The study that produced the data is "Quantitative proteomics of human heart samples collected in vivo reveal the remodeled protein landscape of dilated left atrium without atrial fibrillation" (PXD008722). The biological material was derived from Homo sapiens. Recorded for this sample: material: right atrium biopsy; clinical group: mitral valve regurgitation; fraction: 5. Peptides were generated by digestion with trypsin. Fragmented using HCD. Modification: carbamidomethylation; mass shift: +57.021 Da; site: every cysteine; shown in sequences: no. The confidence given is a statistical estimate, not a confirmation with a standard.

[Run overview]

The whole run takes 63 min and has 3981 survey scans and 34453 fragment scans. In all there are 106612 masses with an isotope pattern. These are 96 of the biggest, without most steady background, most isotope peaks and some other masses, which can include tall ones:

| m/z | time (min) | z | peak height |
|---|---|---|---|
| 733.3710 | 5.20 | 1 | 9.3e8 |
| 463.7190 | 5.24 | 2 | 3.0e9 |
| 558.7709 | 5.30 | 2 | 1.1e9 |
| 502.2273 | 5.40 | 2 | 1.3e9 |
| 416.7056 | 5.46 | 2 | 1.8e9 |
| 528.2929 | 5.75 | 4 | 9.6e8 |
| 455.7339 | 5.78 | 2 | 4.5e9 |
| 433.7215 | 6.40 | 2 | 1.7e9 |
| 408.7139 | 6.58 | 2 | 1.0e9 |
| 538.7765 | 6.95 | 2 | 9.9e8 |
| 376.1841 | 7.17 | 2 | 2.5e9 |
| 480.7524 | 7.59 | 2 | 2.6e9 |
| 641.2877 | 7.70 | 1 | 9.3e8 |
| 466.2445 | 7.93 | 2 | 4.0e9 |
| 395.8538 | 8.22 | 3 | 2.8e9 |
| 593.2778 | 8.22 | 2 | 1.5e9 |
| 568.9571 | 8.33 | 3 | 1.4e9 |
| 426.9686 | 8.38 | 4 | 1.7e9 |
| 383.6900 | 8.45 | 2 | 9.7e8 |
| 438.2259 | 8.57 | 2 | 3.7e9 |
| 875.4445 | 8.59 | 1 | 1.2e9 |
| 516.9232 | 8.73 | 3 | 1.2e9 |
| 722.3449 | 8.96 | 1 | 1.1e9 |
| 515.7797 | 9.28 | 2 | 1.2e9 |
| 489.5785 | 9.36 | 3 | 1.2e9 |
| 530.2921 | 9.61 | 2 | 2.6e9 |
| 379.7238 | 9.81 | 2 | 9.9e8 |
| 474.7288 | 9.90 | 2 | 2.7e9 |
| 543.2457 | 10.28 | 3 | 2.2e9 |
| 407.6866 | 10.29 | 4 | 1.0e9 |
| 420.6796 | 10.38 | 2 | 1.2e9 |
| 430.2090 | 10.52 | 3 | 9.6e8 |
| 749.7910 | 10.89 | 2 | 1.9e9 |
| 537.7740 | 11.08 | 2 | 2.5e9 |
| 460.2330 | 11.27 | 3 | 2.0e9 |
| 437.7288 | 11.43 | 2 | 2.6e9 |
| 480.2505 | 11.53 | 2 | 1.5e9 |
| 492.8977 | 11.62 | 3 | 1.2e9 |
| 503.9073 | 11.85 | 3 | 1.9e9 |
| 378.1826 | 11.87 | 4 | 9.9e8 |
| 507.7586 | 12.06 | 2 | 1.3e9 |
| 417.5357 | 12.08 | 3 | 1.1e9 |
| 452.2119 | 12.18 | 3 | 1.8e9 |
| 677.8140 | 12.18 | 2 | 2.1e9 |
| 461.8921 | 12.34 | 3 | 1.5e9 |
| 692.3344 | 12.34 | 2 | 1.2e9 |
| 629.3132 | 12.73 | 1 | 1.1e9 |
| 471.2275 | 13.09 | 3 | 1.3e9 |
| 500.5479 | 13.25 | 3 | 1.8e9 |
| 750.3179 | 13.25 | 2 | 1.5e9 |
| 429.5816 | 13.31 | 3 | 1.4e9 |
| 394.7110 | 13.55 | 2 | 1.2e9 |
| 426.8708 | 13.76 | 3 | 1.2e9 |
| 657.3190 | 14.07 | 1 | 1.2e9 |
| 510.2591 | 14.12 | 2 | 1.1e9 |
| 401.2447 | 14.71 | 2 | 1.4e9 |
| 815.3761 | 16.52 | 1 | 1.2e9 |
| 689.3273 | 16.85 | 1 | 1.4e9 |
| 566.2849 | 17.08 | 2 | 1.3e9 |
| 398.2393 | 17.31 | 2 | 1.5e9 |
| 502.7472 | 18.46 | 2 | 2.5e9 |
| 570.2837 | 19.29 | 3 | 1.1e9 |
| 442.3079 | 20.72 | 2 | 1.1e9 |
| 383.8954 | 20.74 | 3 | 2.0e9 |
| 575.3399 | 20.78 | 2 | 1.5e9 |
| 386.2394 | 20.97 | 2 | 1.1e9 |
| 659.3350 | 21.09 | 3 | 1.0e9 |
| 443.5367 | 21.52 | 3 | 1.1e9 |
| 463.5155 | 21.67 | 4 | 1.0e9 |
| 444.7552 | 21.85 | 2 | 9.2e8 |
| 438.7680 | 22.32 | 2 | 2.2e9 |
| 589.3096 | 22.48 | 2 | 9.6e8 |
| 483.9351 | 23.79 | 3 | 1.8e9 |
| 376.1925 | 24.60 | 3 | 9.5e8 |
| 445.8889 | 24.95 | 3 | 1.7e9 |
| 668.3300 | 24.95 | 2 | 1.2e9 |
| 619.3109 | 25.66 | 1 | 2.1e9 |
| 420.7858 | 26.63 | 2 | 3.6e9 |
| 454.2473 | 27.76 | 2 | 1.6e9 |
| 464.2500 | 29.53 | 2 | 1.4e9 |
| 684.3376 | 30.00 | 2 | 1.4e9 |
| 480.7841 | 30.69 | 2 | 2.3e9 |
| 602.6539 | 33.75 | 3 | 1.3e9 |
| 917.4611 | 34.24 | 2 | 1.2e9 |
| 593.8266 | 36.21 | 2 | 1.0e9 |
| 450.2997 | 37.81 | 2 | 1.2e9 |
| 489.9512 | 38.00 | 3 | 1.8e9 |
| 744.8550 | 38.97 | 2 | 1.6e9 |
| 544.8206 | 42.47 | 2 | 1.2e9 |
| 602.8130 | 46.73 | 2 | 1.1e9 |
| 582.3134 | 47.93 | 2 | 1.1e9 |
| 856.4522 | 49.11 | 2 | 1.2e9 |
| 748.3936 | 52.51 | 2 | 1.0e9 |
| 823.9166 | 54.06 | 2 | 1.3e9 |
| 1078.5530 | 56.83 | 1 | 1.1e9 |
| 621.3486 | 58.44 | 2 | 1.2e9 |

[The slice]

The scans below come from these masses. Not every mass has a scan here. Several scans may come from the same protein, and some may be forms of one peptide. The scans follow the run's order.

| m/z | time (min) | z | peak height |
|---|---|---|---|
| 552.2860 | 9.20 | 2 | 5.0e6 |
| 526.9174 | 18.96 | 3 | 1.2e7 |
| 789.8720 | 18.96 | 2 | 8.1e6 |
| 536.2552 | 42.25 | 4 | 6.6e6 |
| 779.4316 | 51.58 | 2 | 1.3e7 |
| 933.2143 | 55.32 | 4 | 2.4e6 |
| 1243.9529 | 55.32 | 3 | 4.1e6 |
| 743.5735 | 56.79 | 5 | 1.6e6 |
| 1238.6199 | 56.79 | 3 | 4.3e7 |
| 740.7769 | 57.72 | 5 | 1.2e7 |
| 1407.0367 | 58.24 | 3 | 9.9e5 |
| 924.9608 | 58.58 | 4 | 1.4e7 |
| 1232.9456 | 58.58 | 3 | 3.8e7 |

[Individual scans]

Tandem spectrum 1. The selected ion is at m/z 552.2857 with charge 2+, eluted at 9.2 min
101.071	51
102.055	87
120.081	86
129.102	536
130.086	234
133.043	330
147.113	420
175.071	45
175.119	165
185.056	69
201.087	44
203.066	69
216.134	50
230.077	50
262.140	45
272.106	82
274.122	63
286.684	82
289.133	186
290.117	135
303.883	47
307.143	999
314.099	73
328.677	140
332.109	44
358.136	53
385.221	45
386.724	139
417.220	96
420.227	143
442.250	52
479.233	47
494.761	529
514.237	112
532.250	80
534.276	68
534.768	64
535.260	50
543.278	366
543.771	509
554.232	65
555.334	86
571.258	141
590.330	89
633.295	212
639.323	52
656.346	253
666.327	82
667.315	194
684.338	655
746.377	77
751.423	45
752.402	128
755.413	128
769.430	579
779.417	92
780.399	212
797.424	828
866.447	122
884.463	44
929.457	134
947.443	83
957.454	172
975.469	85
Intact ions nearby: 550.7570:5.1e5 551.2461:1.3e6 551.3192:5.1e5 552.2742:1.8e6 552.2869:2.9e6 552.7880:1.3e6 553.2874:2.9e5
Peak labels: 147.113 [y1], 307.143 [y2], 420.227 [y3], 590.330 [y5], 514.237 [b4], 571.258 [b5], 684.338 [b6], 797.424 [b7], 957.454 [b8], 479.233 [b8²⁺], 129.102 [y1-H2O], 130.086 [y1-NH3], 289.133 [y2-H2O], 290.117 [y2-NH3], 554.232 [b5-NH3], 666.327 [b6-H2O], 667.315 [b6-NH3], 779.417 [b7-H2O], 780.399 [b7-NH3], 101.071 [a1], 656.346 [a6], 769.430 [a7], 929.457 [a8], 543.278 [prec-H2O²⁺], 543.771 [prec-NH3²⁺], 274.122 [int IC], 133.043 [imm C(cam)]
Hits:
1. QNRDGIICK | 99%
Protein: Myosin regulatory light chain 2, atrial isoform (MYL7, Q01449)

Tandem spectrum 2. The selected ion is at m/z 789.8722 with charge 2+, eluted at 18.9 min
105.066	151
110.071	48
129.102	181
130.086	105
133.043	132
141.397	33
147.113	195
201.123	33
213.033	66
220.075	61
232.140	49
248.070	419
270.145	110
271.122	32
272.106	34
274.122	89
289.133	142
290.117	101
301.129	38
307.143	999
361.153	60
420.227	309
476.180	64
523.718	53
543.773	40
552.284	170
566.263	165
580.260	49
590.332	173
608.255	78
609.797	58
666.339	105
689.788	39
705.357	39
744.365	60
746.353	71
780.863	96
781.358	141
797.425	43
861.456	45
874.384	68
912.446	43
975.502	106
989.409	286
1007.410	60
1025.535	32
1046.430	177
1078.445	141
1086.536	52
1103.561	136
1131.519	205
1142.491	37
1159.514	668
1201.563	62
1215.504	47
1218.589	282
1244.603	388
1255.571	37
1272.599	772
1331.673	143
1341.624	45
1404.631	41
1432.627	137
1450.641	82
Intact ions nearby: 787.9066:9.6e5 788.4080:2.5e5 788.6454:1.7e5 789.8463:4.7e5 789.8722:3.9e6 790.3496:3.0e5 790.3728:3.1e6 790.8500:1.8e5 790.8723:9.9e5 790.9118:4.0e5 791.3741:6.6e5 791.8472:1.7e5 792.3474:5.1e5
Relative to scan 1, this peptide measures about 475.17 Da heavier. Recurring here: that scan's y1, y2, y3 and y5. Shifted by that mass: that scan's b4 to 989.409 (b8 here), b5 to 1046.430 (b9 here), b6 to 1159.514 (b10 here), b7 to 1272.599 (b11 here), b8 to 1432.627 (b12 here).
Peak labels: 147.113 [y1], 307.143 [y2], 420.227 [y3], 590.332 [y5], 705.357 [y6], 861.456 [y7], 975.502 [y8], 1103.561 [y9], 552.284 [y9²⁺], 1218.589 [y10], 609.797 [y10²⁺], 1331.673 [y11], 666.339 [y11²⁺], 746.353 [y12²⁺], 248.070 [b2], 361.153 [b3], 476.180 [b4], 874.384 [b7], 989.409 [b8], 1046.430 [b9], 523.718 [b9²⁺], 1159.514 [b10], 580.260 [b10²⁺], 1272.599 [b11], 1432.627 [b12], 129.102 [y1-H2O], 130.086 [y1-NH3], 289.133 [y2-H2O], 290.117 [y2-NH3], 1086.536 [y9-NH3], 543.773 [y9-NH3²⁺], 1201.563 [y10-NH3], 1142.491 [b10-NH3], 1255.571 [b11-NH3], 220.075 [a2], 1131.519 [a10], 1244.603 [a11], 1404.631 [a12], 780.863 [prec-H2O²⁺], 781.358 [prec-NH3²⁺], 274.122 [int CI], 133.043 [imm C(cam)]
Hits:
1. SCIDQNRDGIICK | 99%
Protein: Myosin regulatory light chain 2, atrial isoform (MYL7, Q01449)

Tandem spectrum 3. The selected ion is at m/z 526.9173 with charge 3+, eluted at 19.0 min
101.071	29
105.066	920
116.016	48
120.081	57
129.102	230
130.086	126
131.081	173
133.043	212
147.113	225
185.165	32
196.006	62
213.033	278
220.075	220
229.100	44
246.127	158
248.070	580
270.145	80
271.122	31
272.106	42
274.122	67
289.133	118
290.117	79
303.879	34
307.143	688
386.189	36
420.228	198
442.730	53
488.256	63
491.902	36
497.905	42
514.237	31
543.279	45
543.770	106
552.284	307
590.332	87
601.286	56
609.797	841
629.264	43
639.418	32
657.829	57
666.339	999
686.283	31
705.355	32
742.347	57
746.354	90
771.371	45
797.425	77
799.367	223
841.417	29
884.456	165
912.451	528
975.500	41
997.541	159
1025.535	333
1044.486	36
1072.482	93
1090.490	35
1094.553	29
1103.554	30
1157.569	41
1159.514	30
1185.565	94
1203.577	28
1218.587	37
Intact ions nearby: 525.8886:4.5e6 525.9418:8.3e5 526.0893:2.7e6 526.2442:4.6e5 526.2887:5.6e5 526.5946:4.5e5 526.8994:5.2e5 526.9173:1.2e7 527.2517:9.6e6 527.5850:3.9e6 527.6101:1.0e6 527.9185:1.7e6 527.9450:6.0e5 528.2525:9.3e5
Same neutral mass as scan 2, at another charge and at about the same time. Shared peaks include scan 2's y6, y8, y9, y9²⁺, y10, y10²⁺, y11²⁺ and y12²⁺.
Peak labels: 147.113 [y1], 307.143 [y2], 420.228 [y3], 590.332 [y5], 705.355 [y6], 975.500 [y8], 488.256 [y8²⁺], 1103.554 [y9], 552.284 [y9²⁺], 1218.587 [y10], 609.797 [y10²⁺], 666.339 [y11²⁺], 746.354 [y12²⁺], 497.905 [y12³⁺], 248.070 [b2], 1159.514 [b10], 129.102 [y1-H2O], 130.086 [y1-NH3], 289.133 [y2-H2O], 290.117 [y2-NH3], 543.279 [y9-H2O²⁺], 543.770 [y9-NH3²⁺], 601.286 [y10-NH3²⁺], 657.829 [y11-NH3²⁺], 220.075 [a2], 246.127 [int CI-CO], 274.122 [int CI], 514.237 [int DQNR], 101.071 [imm Q], 133.043 [imm C(cam)]
Hits:
1. SCIDQNRDGIICK | 99%
Protein: Myosin regulatory light chain 2, atrial isoform (MYL7, Q01449)

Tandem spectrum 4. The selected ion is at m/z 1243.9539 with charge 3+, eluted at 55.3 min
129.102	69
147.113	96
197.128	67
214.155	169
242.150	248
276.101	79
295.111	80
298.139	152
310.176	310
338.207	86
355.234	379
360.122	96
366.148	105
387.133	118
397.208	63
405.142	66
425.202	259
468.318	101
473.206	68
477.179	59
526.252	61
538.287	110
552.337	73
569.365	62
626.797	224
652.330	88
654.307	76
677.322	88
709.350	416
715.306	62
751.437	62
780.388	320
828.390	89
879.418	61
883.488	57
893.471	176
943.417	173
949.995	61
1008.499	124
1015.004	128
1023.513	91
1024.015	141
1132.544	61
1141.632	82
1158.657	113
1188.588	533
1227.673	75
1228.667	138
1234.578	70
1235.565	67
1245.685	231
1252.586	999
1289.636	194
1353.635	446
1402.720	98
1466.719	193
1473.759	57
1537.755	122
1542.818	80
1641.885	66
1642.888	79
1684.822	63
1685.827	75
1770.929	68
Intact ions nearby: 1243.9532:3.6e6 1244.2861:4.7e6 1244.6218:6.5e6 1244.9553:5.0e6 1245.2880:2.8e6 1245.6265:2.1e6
Peak labels: 147.113 [y1], 310.176 [y2], 425.202 [y3], 538.287 [y4], 652.330 [y5], 709.350 [y6], 780.388 [y7], 893.471 [y8], 1008.499 [y9], 1252.586 [y11], 626.797 [y11²⁺], 1353.635 [y12], 677.322 [y12²⁺], 1466.719 [y13], 1537.755 [y14], 1684.822 [y15], 242.150 [b2], 355.234 [b3], 468.318 [b4], 569.365 [b5], 883.488 [b8], 1158.657 [b10], 1245.685 [b11], 1542.818 [b14], 1641.885 [b15], 1770.929 [b16], 949.995 [b17²⁺], 1023.513 [b18²⁺], 129.102 [y1-H2O], 1188.588 [y11-CH4SO], 1234.578 [y11-H2O], 1235.565 [y11-NH3], 1289.636 [y12-CH4SO], 1402.720 [y13-CH4SO], 1473.759 [y14-CH4SO], 338.207 [b3-NH3], 552.337 [b5-NH3], 751.437 [b7-NH3], 1141.632 [b10-NH3], 1227.673 [b11-H2O], 1228.667 [b11-NH3], 1015.004 [b18-NH3²⁺], 214.155 [a2], 276.101 [int QM(+15.99)], 295.111 [int M(+15.99)F], 298.139 [int PAE], 360.122 [int PM(+15.99)D], 366.148 [int M(+15.99)FA], 387.133 [int EQM(+15.99)-H2O], 397.208 [int PAEV], 405.142 [int EQM(+15.99)], 473.206 [int PM(+15.99)DL], 526.252 [int PAEVE], 654.307 [int PAEVEQ], 1024.015 [b18²⁺ M+1], 1642.888 [b15 M+1], 1685.827 [y15 M+1]
Hits:
1. QLLLTQADKFSPAEVEQM(+15.99)FALTPM(+15.99)DLAGNIDYK | 99%
Protein: Myosin regulatory light chain 2, atrial isoform (MYL7, Q01449)

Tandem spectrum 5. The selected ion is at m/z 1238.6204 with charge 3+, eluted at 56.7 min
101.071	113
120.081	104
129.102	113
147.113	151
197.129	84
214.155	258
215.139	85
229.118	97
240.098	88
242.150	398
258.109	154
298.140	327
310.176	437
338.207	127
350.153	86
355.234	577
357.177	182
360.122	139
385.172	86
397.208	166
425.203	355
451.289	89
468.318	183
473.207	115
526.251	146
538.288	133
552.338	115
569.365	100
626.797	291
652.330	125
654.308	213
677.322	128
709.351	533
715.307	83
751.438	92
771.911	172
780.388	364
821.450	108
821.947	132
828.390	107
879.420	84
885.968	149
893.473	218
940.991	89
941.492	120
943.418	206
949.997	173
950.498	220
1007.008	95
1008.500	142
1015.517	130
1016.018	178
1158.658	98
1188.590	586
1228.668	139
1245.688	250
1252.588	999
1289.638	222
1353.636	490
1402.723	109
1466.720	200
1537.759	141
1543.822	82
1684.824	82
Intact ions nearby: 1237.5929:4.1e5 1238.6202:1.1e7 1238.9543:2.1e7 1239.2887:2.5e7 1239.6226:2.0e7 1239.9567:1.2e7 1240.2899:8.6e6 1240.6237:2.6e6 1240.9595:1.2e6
Compared with scan 4, this peptide measures about 16.00 Da lighter. The peaks in common include that scan's y9, y11, y11²⁺, y12, y12²⁺, y13, y14 and y15. Moved by the same mass, divided by the ion's charge: scan 4's b18²⁺ to 1015.517.
Peak labels: 147.113 [y1], 310.176 [y2], 425.203 [y3], 538.288 [y4], 652.330 [y5], 709.351 [y6], 780.388 [y7], 893.473 [y8], 1008.500 [y9], 1252.588 [y11], 626.797 [y11²⁺], 1353.636 [y12], 677.322 [y12²⁺], 1466.720 [y13], 1537.759 [y14], 1684.824 [y15], 242.150 [b2], 355.234 [b3], 468.318 [b4], 569.365 [b5], 1158.658 [b10], 1245.688 [b11], 771.911 [b14²⁺], 821.450 [b15²⁺], 885.968 [b16²⁺], 949.997 [b17²⁺], 1015.517 [b18²⁺], 129.102 [y1-H2O], 1188.590 [y11-CH4SO], 1289.638 [y12-CH4SO], 1402.723 [y13-CH4SO], 338.207 [b3-NH3], 451.289 [b4-NH3], 552.338 [b5-NH3], 751.438 [b7-NH3], 1228.668 [b11-NH3], 940.991 [b17-H2O²⁺], 941.492 [b17-NH3²⁺], 1007.008 [b18-NH3²⁺], 101.071 [a1], 214.155 [a2], 197.129 [int LT-H2O], 215.139 [int LT], 229.118 [int EV], 240.098 [int EQ-H2O], 258.109 [int EQ], 298.140 [int PAE], 350.153 [int MFA], 357.177 [int VEQ], 360.122 [int PM(+15.99)D], 385.172 [int SPAE], 397.208 [int PAEV], 473.207 [int PM(+15.99)DL], 526.251 [int PAEVE], 654.308 [int PAEVEQ], 120.081 [imm F], 821.947 [b15²⁺ M+1], 950.498 [b17²⁺ M+1], 1016.018 [b18²⁺ M+1]
Hits:
1. QLLLTQADKFSPAEVEQMFALTPM(+15.99)DLAGNIDYK | 99%
Protein: Myosin regulatory light chain 2, atrial isoform (MYL7, Q01449)

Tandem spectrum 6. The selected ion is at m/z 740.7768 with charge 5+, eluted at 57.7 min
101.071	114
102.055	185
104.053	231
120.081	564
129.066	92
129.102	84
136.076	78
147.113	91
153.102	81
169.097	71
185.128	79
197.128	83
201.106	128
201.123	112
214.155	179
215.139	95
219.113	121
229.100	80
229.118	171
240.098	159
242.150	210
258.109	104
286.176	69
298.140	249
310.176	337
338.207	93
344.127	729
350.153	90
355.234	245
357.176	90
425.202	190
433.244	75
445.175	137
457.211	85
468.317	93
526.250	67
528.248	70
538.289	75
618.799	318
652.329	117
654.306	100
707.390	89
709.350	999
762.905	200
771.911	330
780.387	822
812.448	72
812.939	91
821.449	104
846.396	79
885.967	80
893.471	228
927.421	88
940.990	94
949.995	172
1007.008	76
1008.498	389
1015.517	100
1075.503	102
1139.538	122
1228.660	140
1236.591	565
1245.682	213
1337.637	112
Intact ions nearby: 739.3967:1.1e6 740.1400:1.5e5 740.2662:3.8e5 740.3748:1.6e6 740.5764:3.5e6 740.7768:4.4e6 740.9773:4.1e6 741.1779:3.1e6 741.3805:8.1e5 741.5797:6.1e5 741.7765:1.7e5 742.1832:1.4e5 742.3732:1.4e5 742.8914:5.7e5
Peak labels: 147.113 [y1], 310.176 [y2], 425.202 [y3], 538.289 [y4], 652.329 [y5], 709.350 [y6], 780.387 [y7], 893.471 [y8], 1008.498 [y9], 1139.538 [y10], 1236.591 [y11], 618.799 [y11²⁺], 1337.637 [y12], 242.150 [b2], 355.234 [b3], 468.317 [b4], 1245.682 [b11], 707.390 [b13²⁺], 771.911 [b14²⁺], 821.449 [b15²⁺], 885.967 [b16²⁺], 949.995 [b17²⁺], 1015.517 [b18²⁺], 129.102 [y1-H2O], 338.207 [b3-NH3], 1228.660 [b11-NH3], 762.905 [b14-H2O²⁺], 812.939 [b15-NH3²⁺], 940.990 [b17-H2O²⁺], 1007.008 [b18-NH3²⁺], 101.071 [a1], 214.155 [a2], 129.066 [int AG], 169.097 [int PA], 185.128 [int AL], 197.128 [int LT-H2O], 201.106 [int PM-CO], 201.123 [int EV-CO], 215.139 [int LT], 219.113 [int FA], 229.100 [int PM], 229.118 [int EV], 240.098 [int EQ-H2O], 258.109 [int EQ], 286.176 [int ALT], 298.140 [int PAE], 344.127 [int PMD], 350.153 [int MFA], 357.176 [int VEQ], 433.244 [int FALT], 445.175 [int TPMD], 457.211 [int PMDL], 526.250 [int PAEVE], 528.248 [int PMDLA], 654.306 [int PAEVEQ], 102.055 [imm E], 104.053 [imm M], 120.081 [imm F], 136.076 [imm Y]
Hits:
1. QLLLTQADKFSPAEVEQMFALTPMDLAGNIDYK with an M+2 precursor | 99%
Protein: Myosin regulatory light chain 2, atrial isoform (MYL7, Q01449)

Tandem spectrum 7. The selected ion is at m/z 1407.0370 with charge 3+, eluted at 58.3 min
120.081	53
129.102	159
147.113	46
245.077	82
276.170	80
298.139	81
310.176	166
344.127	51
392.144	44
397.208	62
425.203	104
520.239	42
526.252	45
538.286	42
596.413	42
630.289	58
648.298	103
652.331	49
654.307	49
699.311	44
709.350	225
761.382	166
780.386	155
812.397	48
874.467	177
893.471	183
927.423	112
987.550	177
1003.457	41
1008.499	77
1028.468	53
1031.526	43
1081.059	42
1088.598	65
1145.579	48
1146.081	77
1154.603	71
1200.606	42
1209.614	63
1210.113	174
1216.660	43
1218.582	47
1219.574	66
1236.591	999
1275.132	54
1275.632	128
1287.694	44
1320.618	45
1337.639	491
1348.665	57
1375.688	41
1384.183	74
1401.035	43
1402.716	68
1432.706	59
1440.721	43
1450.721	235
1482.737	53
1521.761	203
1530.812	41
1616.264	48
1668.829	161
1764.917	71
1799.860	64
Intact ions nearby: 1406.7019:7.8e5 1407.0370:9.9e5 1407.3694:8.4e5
Peak labels: 147.113 [y1], 310.176 [y2], 425.203 [y3], 538.286 [y4], 652.331 [y5], 709.350 [y6], 780.386 [y7], 893.471 [y8], 1008.499 [y9], 1236.591 [y11], 1337.639 [y12], 1450.721 [y13], 1521.761 [y14], 1668.829 [y15], 1799.860 [y16], 245.077 [b2], 392.144 [b3], 520.239 [b4], 648.298 [b5], 761.382 [b6], 874.467 [b7], 987.550 [b8], 1088.598 [b9], 1216.660 [b10], 1287.694 [b11], 1402.716 [b12], 1530.812 [b13], 1764.917 [b15], 1031.526 [b18²⁺], 1081.059 [b19²⁺], 1145.579 [b20²⁺], 1209.614 [b21²⁺], 1275.132 [b22²⁺], 1348.665 [b23²⁺], 1384.183 [b24²⁺], 1440.721 [b25²⁺], 129.102 [y1-H2O], 1218.582 [y11-H2O], 1219.574 [y11-NH3], 1320.618 [y12-NH3], 1432.706 [y13-H2O], 630.289 [b5-H2O], 1200.606 [b21-H2O²⁺], 1482.737 [b26-NH3²⁺], 276.170 [int FK], 298.139 [int PAE], 344.127 [int PMD], 397.208 [int PAEV], 526.252 [int PAEVE], 654.307 [int PAEVEQ], 120.081 [imm F], 1146.081 [b20²⁺ M+1], 1210.113 [b21²⁺ M+1], 1275.632 [b22²⁺ M+1]
Hits:
1. DEFKQLLLTQADKFSPAEVEQMFALTPMDLAGNIDYK with an M+2 precursor | 99%
Protein: Myosin regulatory light chain 2, atrial isoform (MYL7, Q01449)

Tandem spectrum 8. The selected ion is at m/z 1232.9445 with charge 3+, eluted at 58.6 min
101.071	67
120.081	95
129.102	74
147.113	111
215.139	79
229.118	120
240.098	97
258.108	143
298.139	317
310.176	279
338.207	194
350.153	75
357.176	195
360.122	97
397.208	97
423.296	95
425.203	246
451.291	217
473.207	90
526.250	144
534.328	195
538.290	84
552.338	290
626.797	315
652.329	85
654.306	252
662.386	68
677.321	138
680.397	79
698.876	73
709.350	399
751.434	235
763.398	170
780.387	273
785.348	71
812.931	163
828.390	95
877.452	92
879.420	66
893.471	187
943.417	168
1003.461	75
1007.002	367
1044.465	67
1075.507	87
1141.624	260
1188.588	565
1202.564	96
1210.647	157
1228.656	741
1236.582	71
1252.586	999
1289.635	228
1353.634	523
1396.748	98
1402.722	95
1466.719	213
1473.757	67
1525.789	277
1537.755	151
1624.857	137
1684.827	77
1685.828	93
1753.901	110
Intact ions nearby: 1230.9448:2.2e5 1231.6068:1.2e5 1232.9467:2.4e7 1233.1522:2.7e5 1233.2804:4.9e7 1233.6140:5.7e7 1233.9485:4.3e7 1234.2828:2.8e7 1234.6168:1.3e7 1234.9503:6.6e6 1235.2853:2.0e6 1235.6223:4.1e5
Against scan 5, this peptide measures about 17.03 Da lighter. Shared peaks include scan 5's y8, y11, y11²⁺, y12, y12²⁺, y13, y14 and y15. Moved by the same mass: scan 5's b3 to 338.207, b4 to 451.291, b5 to 552.338, b10 to 1141.624, b11 to 1228.656.
Peak labels: 147.113 [y1], 310.176 [y2], 425.203 [y3], 538.290 [y4], 652.329 [y5], 709.350 [y6], 780.387 [y7], 893.471 [y8], 1252.586 [y11], 626.797 [y11²⁺], 1353.634 [y12], 677.321 [y12²⁺], 1466.719 [y13], 1537.755 [y14], 1684.827 [y15], 338.207 [b3], 451.291 [b4], 552.338 [b5], 680.397 [b6], 751.434 [b7], 1141.624 [b10], 1228.656 [b11], 1396.748 [b13], 698.876 [b13²⁺], 1525.789 [b14], 763.398 [b14²⁺], 1624.857 [b15], 812.931 [b15²⁺], 1753.901 [b16], 877.452 [b16²⁺], 1007.002 [b18²⁺], 129.102 [y1-H2O], 1188.588 [y11-CH4SO], 1289.635 [y12-CH4SO], 1402.722 [y13-CH4SO], 1473.757 [y14-CH4SO], 534.328 [b5-H2O], 662.386 [b6-H2O], 1210.647 [b11-H2O], 1685.828 [b31-NH3²⁺], 423.296 [a4], 215.139 [int LT], 229.118 [int EV], 240.098 [int EQ-H2O], 258.108 [int EQ], 298.139 [int PAE], 350.153 [int MFA], 357.176 [int VEQ], 360.122 [int PM(+15.99)D], 397.208 [int PAEV], 473.207 [int PM(+15.99)DL], 526.250 [int PAEVE], 654.306 [int PAEVEQ], 101.071 [imm Q], 120.081 [imm F]
Hits:
1. (-17.03)-QLLLTQADKFSPAEVEQMFALTPM(+15.99)DLAGNIDYK | 99%
Protein: Myosin regulatory light chain 2, atrial isoform (MYL7, Q01449)

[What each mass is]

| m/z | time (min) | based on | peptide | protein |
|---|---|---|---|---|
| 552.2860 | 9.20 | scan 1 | QNRDGIICK | MYL7 |
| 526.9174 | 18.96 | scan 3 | SCIDQNRDGIICK | MYL7 |
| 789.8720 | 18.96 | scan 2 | SCIDQNRDGIICK | MYL7 |
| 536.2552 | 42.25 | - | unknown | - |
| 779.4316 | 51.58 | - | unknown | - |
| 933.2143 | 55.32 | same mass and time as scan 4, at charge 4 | QLLLTQADKFSPAEVEQM(+15.99)FALTPM(+15.99)DLAGNIDYK | MYL7 |
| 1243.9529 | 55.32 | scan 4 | QLLLTQADKFSPAEVEQM(+15.99)FALTPM(+15.99)DLAGNIDYK | MYL7 |
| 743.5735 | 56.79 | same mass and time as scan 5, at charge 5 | QLLLTQADKFSPAEVEQMFALTPM(+15.99)DLAGNIDYK | MYL7 |
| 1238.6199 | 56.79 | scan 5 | QLLLTQADKFSPAEVEQMFALTPM(+15.99)DLAGNIDYK | MYL7 |
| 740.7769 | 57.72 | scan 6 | QLLLTQADKFSPAEVEQMFALTPMDLAGNIDYK with an M+2 precursor | MYL7 |
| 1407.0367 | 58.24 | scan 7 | DEFKQLLLTQADKFSPAEVEQMFALTPMDLAGNIDYK with an M+2 precursor | MYL7 |
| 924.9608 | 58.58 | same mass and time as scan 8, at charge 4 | (-17.03)-QLLLTQADKFSPAEVEQMFALTPM(+15.99)DLAGNIDYK | MYL7 |
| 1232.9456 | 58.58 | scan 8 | (-17.03)-QLLLTQADKFSPAEVEQMFALTPM(+15.99)DLAGNIDYK | MYL7 |

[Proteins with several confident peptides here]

- Scans 1, 2, 3, 4, 5, 6, 7 and 8: 4 peptides of Myosin regulatory light chain 2, atrial isoform (MYL7, Q01449). These scans cover residues 42-54 and 125-161 of its 175 residues.